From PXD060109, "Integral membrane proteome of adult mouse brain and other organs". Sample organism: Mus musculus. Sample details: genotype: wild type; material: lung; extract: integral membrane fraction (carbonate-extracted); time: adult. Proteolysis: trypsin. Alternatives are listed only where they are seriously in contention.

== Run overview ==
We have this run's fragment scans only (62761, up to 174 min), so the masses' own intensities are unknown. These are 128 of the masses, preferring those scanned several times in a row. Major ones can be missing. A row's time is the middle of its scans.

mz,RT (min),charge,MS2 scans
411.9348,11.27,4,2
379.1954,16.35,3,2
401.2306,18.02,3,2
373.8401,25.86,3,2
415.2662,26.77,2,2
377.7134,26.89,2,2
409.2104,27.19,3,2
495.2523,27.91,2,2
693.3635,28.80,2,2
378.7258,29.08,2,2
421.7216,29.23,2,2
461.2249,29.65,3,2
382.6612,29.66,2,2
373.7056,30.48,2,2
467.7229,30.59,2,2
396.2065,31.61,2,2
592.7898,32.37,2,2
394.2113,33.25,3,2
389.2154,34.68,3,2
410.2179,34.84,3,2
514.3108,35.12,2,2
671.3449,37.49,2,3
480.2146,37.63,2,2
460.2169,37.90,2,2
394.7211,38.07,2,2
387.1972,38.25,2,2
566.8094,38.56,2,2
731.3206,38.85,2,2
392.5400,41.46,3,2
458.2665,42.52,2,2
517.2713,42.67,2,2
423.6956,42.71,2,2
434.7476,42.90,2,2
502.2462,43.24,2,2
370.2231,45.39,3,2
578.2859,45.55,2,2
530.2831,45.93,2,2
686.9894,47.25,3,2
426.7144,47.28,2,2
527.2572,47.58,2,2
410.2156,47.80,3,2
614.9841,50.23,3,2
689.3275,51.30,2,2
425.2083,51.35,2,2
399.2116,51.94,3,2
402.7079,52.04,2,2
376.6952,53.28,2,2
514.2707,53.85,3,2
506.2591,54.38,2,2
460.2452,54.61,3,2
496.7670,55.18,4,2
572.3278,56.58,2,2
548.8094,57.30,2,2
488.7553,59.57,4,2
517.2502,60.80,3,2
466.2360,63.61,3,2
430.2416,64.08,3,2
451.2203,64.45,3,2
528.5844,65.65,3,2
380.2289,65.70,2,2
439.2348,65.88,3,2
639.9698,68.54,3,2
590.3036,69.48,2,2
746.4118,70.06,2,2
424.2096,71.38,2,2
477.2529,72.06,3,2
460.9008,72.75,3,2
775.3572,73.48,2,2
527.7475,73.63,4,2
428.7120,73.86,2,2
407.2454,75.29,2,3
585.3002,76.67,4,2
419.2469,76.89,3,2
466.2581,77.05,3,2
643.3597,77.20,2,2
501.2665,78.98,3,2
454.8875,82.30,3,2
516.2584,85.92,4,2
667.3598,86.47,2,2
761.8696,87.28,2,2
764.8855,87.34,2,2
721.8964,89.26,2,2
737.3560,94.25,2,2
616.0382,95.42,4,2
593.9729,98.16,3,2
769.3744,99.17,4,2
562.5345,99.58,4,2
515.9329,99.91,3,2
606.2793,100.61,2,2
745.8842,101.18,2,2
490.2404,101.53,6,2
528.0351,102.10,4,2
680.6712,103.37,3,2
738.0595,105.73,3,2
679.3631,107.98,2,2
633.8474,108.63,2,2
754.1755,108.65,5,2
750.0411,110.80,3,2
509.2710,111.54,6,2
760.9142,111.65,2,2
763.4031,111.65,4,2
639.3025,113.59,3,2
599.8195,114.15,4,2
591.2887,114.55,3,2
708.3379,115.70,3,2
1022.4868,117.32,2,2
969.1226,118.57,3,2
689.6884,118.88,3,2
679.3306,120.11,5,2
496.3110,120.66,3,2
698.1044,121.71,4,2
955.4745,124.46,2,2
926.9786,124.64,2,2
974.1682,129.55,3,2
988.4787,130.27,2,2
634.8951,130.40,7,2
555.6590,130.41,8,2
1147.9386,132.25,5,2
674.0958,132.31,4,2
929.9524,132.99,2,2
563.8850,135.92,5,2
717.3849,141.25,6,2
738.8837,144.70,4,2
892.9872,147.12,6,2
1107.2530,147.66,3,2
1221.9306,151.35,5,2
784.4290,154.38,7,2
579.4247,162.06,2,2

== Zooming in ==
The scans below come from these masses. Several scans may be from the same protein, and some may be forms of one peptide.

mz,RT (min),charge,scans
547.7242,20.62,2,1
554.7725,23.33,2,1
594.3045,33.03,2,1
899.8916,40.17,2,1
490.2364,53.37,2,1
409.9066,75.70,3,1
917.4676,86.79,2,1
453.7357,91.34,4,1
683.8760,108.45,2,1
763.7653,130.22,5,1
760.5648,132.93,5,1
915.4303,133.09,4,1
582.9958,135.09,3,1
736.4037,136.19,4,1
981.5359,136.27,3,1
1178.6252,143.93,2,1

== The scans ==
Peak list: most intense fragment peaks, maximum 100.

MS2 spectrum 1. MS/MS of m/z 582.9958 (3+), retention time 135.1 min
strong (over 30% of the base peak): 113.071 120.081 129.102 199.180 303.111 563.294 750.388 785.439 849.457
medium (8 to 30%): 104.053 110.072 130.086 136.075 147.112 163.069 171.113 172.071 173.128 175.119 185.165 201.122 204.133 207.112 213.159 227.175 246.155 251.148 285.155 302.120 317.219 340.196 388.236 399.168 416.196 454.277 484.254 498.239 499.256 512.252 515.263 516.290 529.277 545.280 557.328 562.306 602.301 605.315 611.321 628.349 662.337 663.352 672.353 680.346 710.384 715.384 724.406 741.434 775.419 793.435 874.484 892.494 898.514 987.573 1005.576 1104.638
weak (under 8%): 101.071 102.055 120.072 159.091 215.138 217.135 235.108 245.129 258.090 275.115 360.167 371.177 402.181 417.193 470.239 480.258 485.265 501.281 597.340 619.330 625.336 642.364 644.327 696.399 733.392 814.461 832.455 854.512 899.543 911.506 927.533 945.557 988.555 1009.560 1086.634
Peptide call: DLKVTDIIVSFQAAAR - secure
Protein: Myosin-14 (Myh14, Q6URW6)
Fragment annotation: 120.081 [imm F]; 750.388 [y7]; 849.457 [y8]; 785.439 [b7]; 516.290 [y5]; 663.352 [y6]; 672.353 [b6]; 557.328 [b5]; 388.236 [y4]; 175.119 [y1]; 898.514 [b8]; 201.122 [a2]; 499.256 [y5-NH3]; 246.155 [y2]; 101.071 [imm Q]

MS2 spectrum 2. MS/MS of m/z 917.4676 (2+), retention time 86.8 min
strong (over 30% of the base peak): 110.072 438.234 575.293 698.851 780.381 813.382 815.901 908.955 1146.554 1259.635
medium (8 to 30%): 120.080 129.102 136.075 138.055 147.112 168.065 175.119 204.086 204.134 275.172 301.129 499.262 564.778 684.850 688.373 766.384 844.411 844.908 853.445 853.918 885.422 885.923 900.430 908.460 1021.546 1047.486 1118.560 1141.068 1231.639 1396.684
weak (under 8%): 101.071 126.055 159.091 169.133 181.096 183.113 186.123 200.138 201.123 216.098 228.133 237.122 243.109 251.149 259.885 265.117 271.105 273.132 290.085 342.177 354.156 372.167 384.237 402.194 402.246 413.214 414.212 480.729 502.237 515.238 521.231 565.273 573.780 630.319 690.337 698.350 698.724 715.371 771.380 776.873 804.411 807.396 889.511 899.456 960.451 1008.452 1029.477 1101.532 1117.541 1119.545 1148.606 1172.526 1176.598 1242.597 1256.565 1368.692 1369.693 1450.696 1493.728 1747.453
Peptide call: NLRDQADFSVLHYAGK - secure
Protein: Myosin-14 (Myh14, Q6URW6)
Fragment annotation: 110.072 [imm H]; 1259.635 [b11]; 698.851 [b12 2+]; 438.234 [y4]; 813.382 [b7]; 908.955 [prec-NH3 2+]; 780.381 [b13 2+]; 575.293 [y5]; 1146.554 [b10]; 815.901 [b14 2+]; 1231.639 [a11]; 275.172 [y3]; 129.102 [y1-H2O]; 1396.684 [b12]; 301.129 [internal HY]; 844.908 [b15 2+ isotope]; 908.460 [prec-H2O 2+]; 1118.560 [y10-H2O]; 688.373 [y6]; 1047.486 [b9]; 204.134 [y2]; 564.778 [b10-H2O 2+]; 120.080 [imm F]; 844.411 [b15 2+]; 136.075 [imm Y]; 1021.546 [y9]; 499.262 [b4]; 147.112 [y1]; 515.238 [b9-H2O 2+]; 1369.693 [a12 isotope]; 960.451 [b8]; 1368.692 [a12]; 1119.545 [y10-NH3]; 414.212 [internal LHY]; 251.149 [internal LH]; 200.138 [a2]; 1029.477 [b9-H2O]; 186.123 [y2-H2O]; 698.350 [b6]; 630.319 [b11 2+]; 565.273 [b10-NH3 2+]; 273.132 [internal HY-CO]; 690.337 [b12-NH3 2+]; 1242.597 [b11-NH3]; 807.396 [b14-NH3 2+]; 372.167 [internal HYA]; 101.071 [imm Q]; 771.380 [b13-H2O 2+]; 573.780 [b10 2+]; 384.237 [b3]; 480.729 [b8 2+]; 1450.696 [y13]; 228.133 [b2]

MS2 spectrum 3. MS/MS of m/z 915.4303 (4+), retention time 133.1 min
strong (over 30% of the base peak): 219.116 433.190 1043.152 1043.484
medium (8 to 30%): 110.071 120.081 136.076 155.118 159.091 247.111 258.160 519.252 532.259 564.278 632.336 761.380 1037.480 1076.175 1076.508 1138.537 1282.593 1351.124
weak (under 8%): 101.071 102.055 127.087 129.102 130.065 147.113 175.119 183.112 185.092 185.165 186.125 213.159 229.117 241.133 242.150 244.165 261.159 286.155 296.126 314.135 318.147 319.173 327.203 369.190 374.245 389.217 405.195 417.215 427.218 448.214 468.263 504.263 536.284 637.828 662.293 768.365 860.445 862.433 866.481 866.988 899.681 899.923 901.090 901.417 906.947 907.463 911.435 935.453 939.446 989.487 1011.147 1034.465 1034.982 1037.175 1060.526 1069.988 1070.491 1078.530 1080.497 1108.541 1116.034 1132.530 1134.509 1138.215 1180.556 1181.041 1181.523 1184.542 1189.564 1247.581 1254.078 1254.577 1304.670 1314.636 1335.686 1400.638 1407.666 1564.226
Peptide call: M[Oxidation]VWVPSELHGFEAAALRDEGEEEAEVELAESGR - secure
Protein: Myosin-14 (Myh14, Q6URW6)
Fragment annotation: 1043.484 [y29 3+ isotope]; 219.116 [a2]; 1043.152 [y29 3+]; 433.190 [b3]; 247.111 [b2]; 1076.508 [y30 3+ isotope]; 159.091 [imm W]; 1282.593 [y24 2+]; 258.160 [internal VW-CO]; 120.081 [imm F]; 632.336 [y6]; 761.380 [y7]; 519.252 [y5]; 1351.124 [y25 2+]; 532.259 [b4]; 1076.175 [y30 3+]; 110.071 [imm H]; 564.278 [internal PSELH]; 901.417 [y25 3+ isotope]; 175.119 [y1]; 860.445 [y8]; 1564.226 [y29 2+]; 314.135 [internal PSE]; 319.173 [y3]; 427.218 [internal PSEL]; 286.155 [internal VW]; 448.214 [y4]; 1254.577 [y23 2+ isotope]; 369.190 [b3-CH4SO]; 1180.556 [y22 2+]; 1116.034 [y21 2+]; 504.263 [a4]; 989.487 [y9]; 1060.526 [y10]; 468.263 [b4-CH4SO]; 102.055 [imm E]; 405.195 [a3]; 901.090 [y25 3+]; 327.203 [internal AAAL]; 1254.078 [y23 2+]; 185.092 [internal PS]; 1189.564 [y11]; 296.126 [internal PSE-H2O]; 229.117 [internal EV]; 183.112 [b2-CH4SO]; 1080.497 [y20 2+]; 1407.666 [y26 2+]

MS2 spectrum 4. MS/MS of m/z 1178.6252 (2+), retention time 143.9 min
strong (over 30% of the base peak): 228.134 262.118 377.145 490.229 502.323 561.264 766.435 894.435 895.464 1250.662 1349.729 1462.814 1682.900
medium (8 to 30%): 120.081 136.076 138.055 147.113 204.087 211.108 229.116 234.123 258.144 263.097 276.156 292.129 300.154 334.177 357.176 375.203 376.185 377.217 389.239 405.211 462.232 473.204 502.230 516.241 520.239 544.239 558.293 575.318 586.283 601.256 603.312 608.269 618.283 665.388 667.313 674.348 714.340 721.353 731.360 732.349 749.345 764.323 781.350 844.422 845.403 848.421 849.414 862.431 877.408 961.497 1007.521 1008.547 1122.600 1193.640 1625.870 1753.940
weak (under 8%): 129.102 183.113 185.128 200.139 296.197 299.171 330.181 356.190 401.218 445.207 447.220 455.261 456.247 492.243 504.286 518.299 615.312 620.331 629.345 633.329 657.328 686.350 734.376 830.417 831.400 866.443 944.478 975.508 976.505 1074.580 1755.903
Peptide call: INFDIAGYIVGANIETYLLEK - secure
Protein: Myosin-14 (Myh14, Q6URW6)
Fragment annotation: 490.229 [b4]; 1250.662 [y11]; 228.134 [b2]; 1349.729 [y12]; 377.145 [internal NFD]; 1462.814 [y13]; 262.118 [internal NF]; 766.435 [y6]; 1682.900 [y15]; 894.435 [b8]; 502.323 [y4]; 1753.940 [y16]; 473.204 [b4-NH3]; 665.388 [y5]; 389.239 [y3]; 405.211 [internal IAGY]; 1122.600 [y9]; 603.312 [b5]; 1193.640 [y10]; 575.318 [a5]; 877.408 [b8-NH3]; 375.203 [b3]; 276.156 [y2]; 120.081 [imm F]; 136.076 [imm Y]; 674.348 [b6]; 376.185 [internal FDI]; 292.129 [internal AGY]; 1625.870 [y14]; 258.144 [y2-H2O]; 586.283 [b5-NH3]; 300.154 [internal DIA]; 462.232 [a4]; 234.123 [internal NF-CO]; 147.113 [y1]; 334.177 [internal GYI]; 211.108 [b2-NH3]; 1007.521 [b9]; 357.176 [internal NIE]; 714.340 [b7-NH3]; 356.190 [internal GANI]; 866.443 [a8]; 200.139 [a2]; 299.171 [internal ANI]; 657.328 [b6-NH3]; 129.102 [y1-H2O]; 185.128 [internal IA]; 447.220 [internal FDIA]

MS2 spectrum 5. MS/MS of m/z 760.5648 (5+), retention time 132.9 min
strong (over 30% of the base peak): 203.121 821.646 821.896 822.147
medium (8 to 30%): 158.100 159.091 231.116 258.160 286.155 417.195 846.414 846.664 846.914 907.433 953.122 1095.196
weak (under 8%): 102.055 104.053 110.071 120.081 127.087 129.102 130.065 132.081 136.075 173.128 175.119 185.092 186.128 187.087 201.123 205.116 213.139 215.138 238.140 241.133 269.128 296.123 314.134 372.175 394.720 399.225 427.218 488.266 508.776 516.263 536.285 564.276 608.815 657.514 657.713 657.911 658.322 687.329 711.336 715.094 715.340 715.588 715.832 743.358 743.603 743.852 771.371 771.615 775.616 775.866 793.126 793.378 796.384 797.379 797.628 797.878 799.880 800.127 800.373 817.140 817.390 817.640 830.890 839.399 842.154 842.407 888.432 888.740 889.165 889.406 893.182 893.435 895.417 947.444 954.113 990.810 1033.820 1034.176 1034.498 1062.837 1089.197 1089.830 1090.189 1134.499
Peptide call: MVWVPSELHGFEAAALRDEGEEEAEVELAESGRR - secure
Protein: Myosin-14 (Myh14, Q6URW6)
Fragment annotation: 821.896 [y15-H2O 2+]; 203.121 [a2]; 159.091 [imm W]; 258.160 [internal VW-CO]; 1095.196 [y30 3+]; 907.433 [y25 3+]; 231.116 [b2]; 953.122 [y26 3+]; 417.195 [b3]; 286.155 [internal VW]; 104.053 [imm M]; 564.276 [internal PSELH]; 314.134 [internal PSE]; 990.810 [y27 3+]; 120.081 [imm F]; 175.119 [y1]; 427.218 [internal PSEL]; 1062.837 [y29 3+]; 888.432 [y24 3+]; 516.263 [b4]; 796.384 [y22 3+]; 296.123 [internal PSE-H2O]; 110.071 [imm H]; 839.399 [y23 3+]; 238.140 [y4 2+]; 895.417 [y16 2+]; 1033.820 [y28 3+]; 185.092 [internal PS]; 830.890 [y15 2+]; 508.776 [y9 2+]; 102.055 [imm E]; 608.815 [y11 2+]; 394.720 [y7 2+]; 793.378 [y14-H2O 2+]; 488.266 [a4]; 658.322 [y6-NH3]

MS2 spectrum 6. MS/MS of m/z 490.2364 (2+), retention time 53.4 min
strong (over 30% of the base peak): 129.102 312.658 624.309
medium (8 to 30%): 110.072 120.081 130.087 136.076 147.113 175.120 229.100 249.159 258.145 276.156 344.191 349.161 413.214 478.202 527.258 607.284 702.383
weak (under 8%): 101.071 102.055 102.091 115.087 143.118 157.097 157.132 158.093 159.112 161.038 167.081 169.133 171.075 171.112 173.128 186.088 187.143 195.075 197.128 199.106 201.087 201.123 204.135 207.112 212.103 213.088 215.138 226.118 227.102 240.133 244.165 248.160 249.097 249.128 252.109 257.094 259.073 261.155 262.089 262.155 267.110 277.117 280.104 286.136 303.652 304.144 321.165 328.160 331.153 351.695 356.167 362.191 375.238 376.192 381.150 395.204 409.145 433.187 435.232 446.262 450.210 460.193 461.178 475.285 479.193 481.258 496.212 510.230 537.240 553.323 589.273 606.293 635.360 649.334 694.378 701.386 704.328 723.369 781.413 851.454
Peptide call: C[Pyro-carbamidomethyl]IVPNHEK - favoured
Protein: Myosin-14 (Myh14, Q6URW6), if the peptide is right
Fragment annotation: 624.309 [y5]; 312.658 [y5 2+]; 129.102 [y1-H2O]; 229.100 [a2]; 413.214 [y3]; 110.072 [imm H]; 607.284 [y5-NH3]; 147.113 [y1]; 478.202 [internal PNHE]; 527.258 [y4]; 349.161 [internal PNH]; 276.156 [y2]; 130.087 [y1-NH3]; 258.145 [y2-H2O]; 267.110 [internal HE]; 723.369 [y6]; 606.293 [y5-H2O]; 303.652 [y5-H2O 2+]; 257.094 [b2]; 362.191 [y6 2+]; 102.055 [imm E]; 304.144 [y5-NH3 2+]; 510.230 [y4-NH3]; 212.103 [internal PN]; 395.204 [y3-H2O]; 381.150 [internal NHE]; 169.133 [internal VP-CO]; 249.097 [internal HE-H2O]; 252.109 [internal NH]; 197.128 [internal VP]; 356.167 [b3]

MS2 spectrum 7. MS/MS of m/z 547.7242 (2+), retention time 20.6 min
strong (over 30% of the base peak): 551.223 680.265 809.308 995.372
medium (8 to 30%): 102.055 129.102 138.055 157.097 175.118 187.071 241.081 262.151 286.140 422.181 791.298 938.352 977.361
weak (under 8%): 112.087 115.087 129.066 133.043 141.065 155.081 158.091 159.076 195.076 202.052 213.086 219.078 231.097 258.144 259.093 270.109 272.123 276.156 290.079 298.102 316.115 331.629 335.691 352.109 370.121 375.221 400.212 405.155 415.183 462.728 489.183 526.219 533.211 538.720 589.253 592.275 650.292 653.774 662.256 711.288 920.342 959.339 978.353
Peptide call: VGEEEEC[Carbamidomethyl]SR - secure
Protein: Myosin-14 (Myh14, Q6URW6)
Fragment annotation: 995.372 [y8]; 809.308 [y6]; 680.265 [y5]; 551.223 [y4]; 157.097 [b2]; 422.181 [y3]; 938.352 [y7]; 102.055 [imm E]; 187.071 [internal GE]; 241.081 [internal EE-H2O]; 791.298 [y6-H2O]; 262.151 [y2]; 286.140 [b3]; 129.102 [a2]; 977.361 [y8-H2O]; 175.118 [y1]; 259.093 [internal EE]; 316.115 [internal GEE]; 159.076 [internal GE-CO]; 662.256 [y5-H2O]; 405.155 [y6 2+]; 258.144 [a3]; 415.183 [b4]; 231.097 [internal EE-CO]; 533.211 [y4-H2O]; 489.183 [y8-H2O 2+]; 978.353 [y8-NH3]; 538.720 [prec-H2O 2+]; 526.219 [b5-H2O]; 298.102 [internal GEE-H2O]; 331.629 [y5-H2O 2+]; 158.091 [y1-NH3]; 133.043 [imm C(cam)]; 112.087 [imm R-NH3]; 290.079 [internal EC[Carbamidomethyl]]

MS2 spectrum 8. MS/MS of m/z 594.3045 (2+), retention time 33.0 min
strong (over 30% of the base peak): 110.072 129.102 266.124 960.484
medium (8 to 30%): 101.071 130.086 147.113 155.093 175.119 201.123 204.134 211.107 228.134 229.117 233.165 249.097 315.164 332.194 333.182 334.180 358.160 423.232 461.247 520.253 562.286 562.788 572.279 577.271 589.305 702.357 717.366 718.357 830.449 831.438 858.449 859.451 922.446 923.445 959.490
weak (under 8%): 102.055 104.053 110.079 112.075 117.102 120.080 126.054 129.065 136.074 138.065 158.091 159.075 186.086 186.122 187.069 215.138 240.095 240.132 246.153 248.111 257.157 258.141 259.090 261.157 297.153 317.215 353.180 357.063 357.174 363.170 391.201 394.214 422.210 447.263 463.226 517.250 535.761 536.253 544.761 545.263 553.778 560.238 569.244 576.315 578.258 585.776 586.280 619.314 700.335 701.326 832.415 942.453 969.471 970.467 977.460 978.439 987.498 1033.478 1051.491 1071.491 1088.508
Peptide call: VQ[Deamidated]ELQQQSAR - probable
Protein: Myosin-14 (Myh14, Q6URW6)
Fragment annotation: 229.117 [b2]; 201.123 [a2]; 175.119 [y1]; 589.305 [y5]; 717.366 [y6]; 959.490 [y8]; 333.182 [y3]; 830.449 [y7]; 358.160 [b3]; 461.247 [y4]; 101.071 [imm Q]; 211.107 [b2-H2O]; 572.279 [y5-NH3]; 102.055 [imm E]; 942.453 [b8]; 536.253 [y9-NH3 2+]; 535.761 [y9-H2O 2+]; 246.153 [y2]; 700.335 [y6-NH3]; 158.091 [y1-NH3]

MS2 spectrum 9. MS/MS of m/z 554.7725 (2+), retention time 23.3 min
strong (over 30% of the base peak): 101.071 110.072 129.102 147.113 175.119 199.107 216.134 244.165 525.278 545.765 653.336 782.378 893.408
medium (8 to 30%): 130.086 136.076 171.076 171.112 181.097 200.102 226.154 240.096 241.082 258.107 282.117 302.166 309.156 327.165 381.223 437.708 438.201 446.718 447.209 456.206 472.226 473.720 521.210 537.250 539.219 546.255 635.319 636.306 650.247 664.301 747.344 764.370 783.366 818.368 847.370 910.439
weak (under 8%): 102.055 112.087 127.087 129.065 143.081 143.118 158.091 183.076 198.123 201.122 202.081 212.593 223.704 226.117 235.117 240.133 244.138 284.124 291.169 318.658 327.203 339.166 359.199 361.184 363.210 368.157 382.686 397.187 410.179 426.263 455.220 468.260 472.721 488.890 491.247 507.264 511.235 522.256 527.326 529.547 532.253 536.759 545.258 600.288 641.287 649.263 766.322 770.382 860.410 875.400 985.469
Peptide call: [Formyl]-VAQEQGSHPK - probable
Protein: Myosin-14 (Myh14, Q6URW6)
Fragment annotation: 244.165 [y2]; 199.107 [b2]; 782.378 [y7]; 129.102 [y1-H2O]; 525.278 [y5]; 653.336 [y6]; 110.072 [imm H]; 147.113 [y1]; 893.408 [y8-NH3]; 545.765 [prec-H2O 2+]; 101.071 [imm Q]; 636.306 [y6-NH3]; 764.370 [y7-H2O]; 200.102 [internal AQ]; 181.097 [b2-H2O]; 327.165 [b3]; 446.718 [y8-H2O 2+]; 910.439 [y8]; 309.156 [b3-H2O]; 447.209 [y8-NH3 2+]; 258.107 [internal QE]; 226.154 [y2-H2O]; 456.206 [b4]; 438.201 [b4-H2O]; 635.319 [y6-H2O]; 282.117 [internal GSH]; 847.370 [b8-H2O]; 381.223 [y3]; 130.086 [y1-NH3]; 171.112 [a2]; 240.096 [internal QE-H2O]; 546.255 [prec-NH3 2+]; 468.260 [y4]; 641.287 [b6]; 102.055 [imm E]; 410.179 [internal QGSH]; 318.658 [y6-NH3 2+]; 235.117 [internal HP]; 382.686 [y7-H2O 2+]; 507.264 [y5-H2O]

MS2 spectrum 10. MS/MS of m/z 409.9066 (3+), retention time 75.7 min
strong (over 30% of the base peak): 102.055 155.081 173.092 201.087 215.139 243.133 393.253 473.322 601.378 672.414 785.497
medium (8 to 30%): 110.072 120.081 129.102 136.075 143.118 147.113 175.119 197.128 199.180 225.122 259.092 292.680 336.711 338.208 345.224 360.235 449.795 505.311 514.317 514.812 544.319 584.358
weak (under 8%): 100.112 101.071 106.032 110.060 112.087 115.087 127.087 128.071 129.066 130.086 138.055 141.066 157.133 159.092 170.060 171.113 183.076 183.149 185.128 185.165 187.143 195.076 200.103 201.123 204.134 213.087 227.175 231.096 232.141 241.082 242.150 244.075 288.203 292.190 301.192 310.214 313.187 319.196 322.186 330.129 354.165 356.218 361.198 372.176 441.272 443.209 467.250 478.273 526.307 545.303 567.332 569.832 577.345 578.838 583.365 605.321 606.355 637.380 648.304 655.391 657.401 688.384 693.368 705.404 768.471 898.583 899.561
Peptide call: AEELLAQLGRK - secure
Protein: Myosin-14 (Myh14, Q6URW6)
Fragment annotation: 173.092 [a2]; 672.414 [y6]; 201.087 [b2]; 215.139 [internal EL-CO]; 102.055 [imm E]; 785.497 [y7]; 601.378 [y5]; 473.322 [y4]; 243.133 [internal EL]; 393.253 [y7 2+]; 360.235 [y3]; 336.711 [y6 2+]; 505.311 [y9-H2O 2+]; 129.102 [y1-H2O]; 449.795 [y8 2+]; 514.317 [y9 2+]; 199.180 [internal LL-CO]; 338.208 [internal ELL-H2O]; 143.118 [internal LG-CO]; 259.092 [internal EE]; 147.113 [y1]; 292.680 [y5-NH3 2+]; 225.122 [internal EL-H2O]; 330.129 [b3]; 227.175 [internal LL]; 569.832 [y10-H2O 2+]; 101.071 [imm Q]; 578.838 [y10 2+]; 655.391 [y6-NH3]; 354.165 [internal EEL-H2O]; 157.133 [internal LA-CO]; 356.218 [internal ELL]; 372.176 [internal EEL]; 200.103 [internal AQ]; 185.128 [internal LA]; 313.187 [internal LAQ]; 130.086 [y1-NH3]; 231.096 [internal EE-CO]; 301.192 [y5 2+]; 241.082 [internal EE-H2O]; 768.471 [y7-NH3]; 898.583 [y8]; 242.150 [internal QL]; 443.209 [b4]; 171.113 [internal LG]; 183.076 [b2-H2O]; 112.087 [imm R-NH3]

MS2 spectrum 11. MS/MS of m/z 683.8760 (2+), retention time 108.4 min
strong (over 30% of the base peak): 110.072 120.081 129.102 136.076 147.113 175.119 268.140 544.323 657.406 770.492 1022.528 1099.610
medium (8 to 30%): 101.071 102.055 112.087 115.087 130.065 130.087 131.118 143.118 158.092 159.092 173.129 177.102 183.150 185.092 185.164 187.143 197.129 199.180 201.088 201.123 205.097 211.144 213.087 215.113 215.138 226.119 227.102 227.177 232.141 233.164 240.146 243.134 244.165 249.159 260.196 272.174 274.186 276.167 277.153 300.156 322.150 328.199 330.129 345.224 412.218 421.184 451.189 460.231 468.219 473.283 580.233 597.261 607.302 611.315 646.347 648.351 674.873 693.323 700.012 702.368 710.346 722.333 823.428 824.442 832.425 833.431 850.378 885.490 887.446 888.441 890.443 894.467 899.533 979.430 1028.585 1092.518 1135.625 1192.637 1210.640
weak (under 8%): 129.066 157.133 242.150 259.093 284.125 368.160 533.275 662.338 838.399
Peptide call: [Gln->pyro-Glu]-QRAEELLAQLGR - secure
Protein: Myosin-14 (Myh14, Q6URW6)
Fragment annotation: 175.119 [y1]; 268.140 [b2]; 1099.610 [y10]; 544.323 [y5]; 770.492 [y7]; 1022.528 [b9]; 657.406 [y6]; 823.428 [b7]; 101.071 [imm Q]; 597.261 [b5]; 899.533 [y8]; 894.467 [b8]; 102.055 [imm E]; 674.873 [prec-H2O 2+]; 158.092 [y1-NH3]; 1192.637 [b11]; 468.219 [b4]; 580.233 [b5-NH3]; 710.346 [b6]; 473.283 [y4]; 322.150 [b3-NH3]; 112.087 [imm R-NH3]; 232.141 [y2]; 693.323 [b6-NH3]; 345.224 [y3]; 328.199 [y3-NH3]; 451.189 [b4-NH3]; 215.113 [y2-NH3]; 240.146 [a2]; 1028.585 [y9]; 330.129 [internal AEE]; 1135.625 [b10]; 412.218 [b7 2+]
Probable second peptide in the scan: YLLEQDFPGMR (2+), giving 277.153 [b2]; 460.231 [y4]; 607.302 [y5]; 722.333 [y6]; 979.430 [y8]; 1092.518 [y9]

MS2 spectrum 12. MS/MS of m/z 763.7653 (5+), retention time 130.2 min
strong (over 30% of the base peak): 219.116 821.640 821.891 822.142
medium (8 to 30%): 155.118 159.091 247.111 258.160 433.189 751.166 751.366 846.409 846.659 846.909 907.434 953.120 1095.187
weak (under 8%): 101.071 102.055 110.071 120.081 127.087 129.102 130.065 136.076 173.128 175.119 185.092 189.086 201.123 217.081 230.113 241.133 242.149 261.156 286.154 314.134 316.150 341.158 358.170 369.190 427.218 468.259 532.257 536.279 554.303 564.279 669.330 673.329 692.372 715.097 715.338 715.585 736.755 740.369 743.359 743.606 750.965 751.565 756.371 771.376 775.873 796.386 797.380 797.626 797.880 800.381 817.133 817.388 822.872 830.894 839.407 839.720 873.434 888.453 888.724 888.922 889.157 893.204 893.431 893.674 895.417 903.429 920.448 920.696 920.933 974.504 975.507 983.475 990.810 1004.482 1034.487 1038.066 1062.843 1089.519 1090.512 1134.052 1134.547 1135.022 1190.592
Against scan 5, this peptide measures about 16.00 Da heavier. Recurring here: that scan's y16 2+, y22 3+, y23 3+, y25 3+, y26 3+, y27 3+, y29 3+ and y30 3+. Moved by the same mass: scan 5's b2 to 247.111, b3 to 433.189, b4 to 532.257.
Peptide call: M[Oxidation]VWVPSELHGFEAAALRDEGEEEAEVELAESGRR - probable
Protein: Myosin-14 (Myh14, Q6URW6)
Fragment annotation: 821.891 [y15-H2O 2+]; 219.116 [a2]; 1095.187 [y30 3+]; 907.434 [y25 3+]; 247.111 [b2]; 433.189 [b3]; 953.120 [y26 3+]; 159.091 [imm W]; 751.366 [prec-CH4SO 5+ 2nd isotope]; 751.166 [prec-CH4SO 5+ isotope]; 120.081 [imm F]; 751.565 [prec-CH4SO 5+ 3rd isotope]; 750.965 [prec-CH4SO 5+]; 110.071 [imm H]; 175.119 [y1]; 532.257 [b4]; 564.279 [internal PSELH]; 314.134 [internal PSE]; 1134.547 [b10-H2O]; 796.386 [y22 3+]; 427.218 [internal PSEL]; 990.810 [y27 3+]; 1062.843 [y29 3+]; 369.190 [b3-CH4SO]; 895.417 [y16 2+]; 102.055 [imm E]; 839.407 [y23 3+]; 830.894 [y15 2+]; 673.329 [y12 2+]; 1004.482 [b18-H2O 2+]; 468.259 [b4-CH4SO]

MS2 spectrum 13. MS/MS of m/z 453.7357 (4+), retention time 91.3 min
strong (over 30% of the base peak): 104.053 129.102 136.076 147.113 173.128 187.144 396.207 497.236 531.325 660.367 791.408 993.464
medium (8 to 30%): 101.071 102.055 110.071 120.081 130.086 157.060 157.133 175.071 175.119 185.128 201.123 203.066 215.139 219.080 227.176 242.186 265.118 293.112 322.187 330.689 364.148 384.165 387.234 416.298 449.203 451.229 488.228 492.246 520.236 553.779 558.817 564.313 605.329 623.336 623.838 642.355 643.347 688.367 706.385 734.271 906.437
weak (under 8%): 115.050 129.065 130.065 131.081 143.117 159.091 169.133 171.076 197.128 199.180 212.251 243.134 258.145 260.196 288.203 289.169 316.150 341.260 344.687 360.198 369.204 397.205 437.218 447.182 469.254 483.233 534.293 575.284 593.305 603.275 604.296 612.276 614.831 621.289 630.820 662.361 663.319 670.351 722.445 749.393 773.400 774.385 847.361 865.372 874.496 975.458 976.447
Peptide call: LKYEATISDMEDRLK - secure
Protein: Myosin-14 (Myh14, Q6URW6)
Fragment annotation: 497.236 [y8 2+]; 129.102 [y1-H2O]; 660.367 [y5]; 136.076 [imm Y]; 396.207 [y6 2+]; 791.408 [y6]; 993.464 [y8]; 187.144 [internal TI-CO]; 104.053 [imm M]; 147.113 [y1]; 531.325 [y4]; 173.128 [internal IS-CO]; 906.437 [y7]; 688.367 [b6-H2O]; 203.066 [internal SD]; 553.779 [y9 2+]; 416.298 [y3]; 130.086 [y1-NH3]; 215.139 [internal TI]; 102.055 [imm E]; 201.123 [internal IS]; 293.112 [internal YE]; 175.071 [internal SD-CO]; 605.329 [b5]; 265.118 [internal YE-CO]; 364.148 [internal YEA]; 642.355 [y5-H2O]; 330.689 [y5 2+]; 643.347 [y5-NH3]; 488.228 [y8-H2O 2+]; 492.246 [internal KYEA]; 242.186 [b2]; 773.400 [y6-H2O]; 197.128 [internal TI-H2O]; 975.458 [y8-H2O]; 774.385 [y6-NH3]; 976.447 [y8-NH3]; 316.150 [internal ISD]; 260.196 [y2]; 630.820 [y11-H2O 2+]; 344.687 [b6-H2O 2+]; 534.293 [b4]

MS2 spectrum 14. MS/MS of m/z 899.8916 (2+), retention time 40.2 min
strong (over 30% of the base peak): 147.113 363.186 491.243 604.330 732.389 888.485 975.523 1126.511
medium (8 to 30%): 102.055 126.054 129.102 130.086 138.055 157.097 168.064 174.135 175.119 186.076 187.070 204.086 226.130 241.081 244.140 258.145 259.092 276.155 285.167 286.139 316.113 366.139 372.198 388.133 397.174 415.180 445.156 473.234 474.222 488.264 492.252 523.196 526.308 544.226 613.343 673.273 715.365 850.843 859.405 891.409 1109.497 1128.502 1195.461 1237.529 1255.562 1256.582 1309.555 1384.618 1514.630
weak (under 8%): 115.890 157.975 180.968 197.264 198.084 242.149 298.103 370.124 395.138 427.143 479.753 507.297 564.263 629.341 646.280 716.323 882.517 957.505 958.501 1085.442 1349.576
Relative to scan 7, this peptide measures about 704.33 Da heavier. The peaks in common include that scan's b2, b3 and b4. Moved by the same mass: that scan's y3 to 1126.511 (y9 here), y4 to 1255.562 (y10 here), y5 to 1384.618 (y11 here).
Peptide call: VGEEEEC[Trioxidation]SRQLQSEK - probable
Protein: Myosin-14 (Myh14, Q6URW6)
Fragment annotation: 363.186 [y3]; 1126.511 [y9]; 491.243 [y4]; 147.113 [y1]; 888.485 [y7]; 975.523 [y8]; 604.330 [y5]; 732.389 [y6]; 187.070 [internal GE]; 129.102 [a2]; 259.092 [internal EE]; 474.222 [y4-NH3]; 286.139 [b3]; 258.145 [a3]; 1255.562 [y10]; 157.097 [b2]; 488.264 [y8 2+]; 316.113 [internal GEE]; 130.086 [y1-NH3]; 473.234 [y4-H2O]; 276.155 [y2]; 673.273 [b6]; 241.081 [internal EE-H2O]; 715.365 [y6-NH3]; 523.196 [internal C[Trioxidation]SRQ]; 415.180 [b4]; 372.198 [internal SRQ]; 526.308 [internal RQLQ]; 1109.497 [y9-NH3]; 102.055 [imm E]; 285.167 [internal RQ]; 397.174 [b4-H2O]; 544.226 [b5]; 1237.529 [y10-H2O]; 1384.618 [y11]; 1195.461 [b10]; 445.156 [internal GEEE]; 226.130 [internal SR-H2O]; 244.140 [internal SR]; 388.133 [internal EEE]; 370.124 [internal EEE-H2O]; 958.501 [y8-NH3]; 298.103 [internal GEE-H2O]; 479.753 [y8-NH3 2+]; 957.505 [y8-H2O]; 242.149 [internal QL]

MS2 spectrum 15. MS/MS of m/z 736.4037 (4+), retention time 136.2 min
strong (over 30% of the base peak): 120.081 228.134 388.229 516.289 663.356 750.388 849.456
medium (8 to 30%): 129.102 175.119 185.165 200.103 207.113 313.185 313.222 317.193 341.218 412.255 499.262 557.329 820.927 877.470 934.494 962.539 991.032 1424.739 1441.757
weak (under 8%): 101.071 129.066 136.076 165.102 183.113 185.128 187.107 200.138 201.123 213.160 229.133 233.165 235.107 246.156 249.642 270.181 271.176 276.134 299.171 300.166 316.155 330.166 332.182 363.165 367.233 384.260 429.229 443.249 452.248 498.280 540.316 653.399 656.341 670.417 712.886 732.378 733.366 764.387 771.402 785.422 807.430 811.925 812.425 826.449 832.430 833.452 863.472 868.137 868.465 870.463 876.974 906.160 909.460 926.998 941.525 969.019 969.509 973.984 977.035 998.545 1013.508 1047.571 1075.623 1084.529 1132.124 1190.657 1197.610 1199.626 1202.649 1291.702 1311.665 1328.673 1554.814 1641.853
Compared with scan 1, the neutral mass is about 1195.62 Da heavier. The peaks in common include scan 1's y1, y2, y4, y5, y6, y7 and y8.
Peptide call: AGVLAQLEEERDLKVTDIIVSFQAAAR - secure
Protein: Myosin-14 (Myh14, Q6URW6)
Fragment annotation: 750.388 [y7]; 849.456 [y8]; 516.289 [y5]; 228.134 [b3]; 388.229 [y4]; 663.356 [y6]; 120.081 [imm F]; 962.539 [y9]; 934.494 [b17 2+]; 317.193 [y3]; 991.032 [b18 2+]; 207.113 [internal SF-CO]; 1424.739 [b13]; 175.119 [y1]; 341.218 [b4]; 412.255 [b5]; 185.165 [internal VL-CO]; 313.185 [internal LAQ]; 313.222 [a4]; 200.103 [internal AQ]; 499.262 [y5-NH3]; 101.071 [a2]; 384.260 [a5]; 183.113 [internal VT-H2O]; 1047.571 [b19 2+]; 868.465 [b16-NH3 2+]; 246.156 [y2]; 540.316 [b6]; 213.160 [internal VL]; 276.134 [internal FQ]; 332.182 [y6 2+]; 330.166 [internal TDI]; 1075.623 [y10]; 826.449 [b15 2+]; 1291.702 [y12]; 653.399 [b7]; 235.107 [internal SF]; 733.366 [y7-NH3]; 129.066 [b2]; 200.138 [a3]; 201.123 [internal VT]; 187.107 [internal VS]; 363.165 [internal SFQ]; 185.128 [internal LA]; 732.378 [y7-H2O]; 1190.657 [y11]; 270.181 [internal GVL]; 832.430 [y8-NH3]; 443.249 [internal TDII]; 868.137 [y23 3+]; 876.974 [b16 2+]; 300.166 [y3-NH3]

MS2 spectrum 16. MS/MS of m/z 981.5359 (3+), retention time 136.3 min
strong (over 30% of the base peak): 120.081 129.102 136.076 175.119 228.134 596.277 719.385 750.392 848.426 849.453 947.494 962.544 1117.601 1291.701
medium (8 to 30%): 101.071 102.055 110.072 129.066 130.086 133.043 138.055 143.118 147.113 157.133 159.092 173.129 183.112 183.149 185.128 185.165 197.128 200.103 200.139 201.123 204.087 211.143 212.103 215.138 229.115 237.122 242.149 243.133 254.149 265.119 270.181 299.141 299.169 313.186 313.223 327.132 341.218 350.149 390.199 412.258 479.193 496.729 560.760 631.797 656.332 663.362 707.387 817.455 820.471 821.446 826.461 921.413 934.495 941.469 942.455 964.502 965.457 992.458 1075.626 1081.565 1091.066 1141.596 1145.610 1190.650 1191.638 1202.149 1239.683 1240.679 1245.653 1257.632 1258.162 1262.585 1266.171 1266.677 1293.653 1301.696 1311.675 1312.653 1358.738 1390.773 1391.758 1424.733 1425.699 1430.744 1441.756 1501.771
Same neutral mass as scan 15, in a different charge state and at about the same time. The peaks in common include that scan's y1, y6, y7, y8, y9, y10, y11 and y12.
Peptide call: AGVLAQLEEERDLKVTDIIVSFQAAAR - secure
Protein: Myosin-14 (Myh14, Q6URW6)
Fragment annotation: 849.453 [y8]; 228.134 [b3]; 962.544 [y9]; 120.081 [imm F]; 750.392 [y7]; 175.119 [y1]; 1291.701 [y12]; 1075.626 [y10]; 1301.696 [y23 2+]; 826.461 [b15 2+]; 1190.650 [y11]; 101.071 [a2]; 1266.677 [y22 2+ isotope]; 1202.149 [y21 2+]; 934.495 [b17 2+]; 341.218 [b4]; 663.362 [y6]; 1390.773 [y13]; 1145.610 [y20 2+]; 1424.733 [b13]; 102.055 [imm E]; 412.258 [b5]; 129.066 [b2]; 656.332 [b12 2+]; 1293.653 [b12-H2O]; 817.455 [b15-H2O 2+]; 313.223 [a4]; 313.186 [internal LAQ]; 270.181 [internal GVL]; 200.139 [a3]; 1266.171 [y22 2+]
Probable second peptide in the scan: ALC[Carbamidomethyl]GFTEAAAQAAYLVGVSDPNSQAGQQGLVEPTQFAR (4+), giving 185.128 [b2]; 719.385 [y6]; 848.426 [y7]; 921.413 [b9]; 947.494 [y8]; 992.458 [b10]; 1117.601 [y10]; 1245.653 [y11]; 1262.585 [b13]; 1430.744 [y13]; 1501.771 [y14]

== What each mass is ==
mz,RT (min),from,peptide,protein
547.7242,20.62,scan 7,VGEEEEC[Carbamidomethyl]SR,Myh14
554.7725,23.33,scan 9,[Formyl]-VAQEQGSHPK,Myh14
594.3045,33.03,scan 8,VQ[Deamidated]ELQQQSAR,Myh14
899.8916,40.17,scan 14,VGEEEEC[Trioxidation]SRQLQSEK,Myh14
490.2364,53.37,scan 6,C[Pyro-carbamidomethyl]IVPNHEK (uncertain),"Myh14, if the peptide is right"
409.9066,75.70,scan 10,AEELLAQLGRK,Myh14
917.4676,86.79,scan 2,NLRDQADFSVLHYAGK,Myh14
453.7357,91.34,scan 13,LKYEATISDMEDRLK,Myh14
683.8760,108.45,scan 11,[Gln->pyro-Glu]-QRAEELLAQLGR,Myh14
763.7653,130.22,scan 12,M[Oxidation]VWVPSELHGFEAAALRDEGEEEAEVELAESGRR,Myh14
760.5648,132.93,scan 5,MVWVPSELHGFEAAALRDEGEEEAEVELAESGRR,Myh14
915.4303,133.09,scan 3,M[Oxidation]VWVPSELHGFEAAALRDEGEEEAEVELAESGR,Myh14
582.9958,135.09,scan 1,DLKVTDIIVSFQAAAR,Myh14
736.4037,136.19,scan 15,AGVLAQLEEERDLKVTDIIVSFQAAAR,Myh14
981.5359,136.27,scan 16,AGVLAQLEEERDLKVTDIIVSFQAAAR,Myh14
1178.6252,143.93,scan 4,INFDIAGYIVGANIETYLLEK,Myh14

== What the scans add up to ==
- Scans 1, 2, 3, 4, 5, 7, 8, 9, 10, 11, 12, 13, 14, 15 and 16: 13 peptides of Myosin-14 (Myh14, Q6URW6). These scans cover residues 51-84, 272-292, 576-585, 591-606, 793-819, 885-894, 952-966, 1051-1065 and 1097-1109 of its 2000 residues. Scan 6 may belong here too.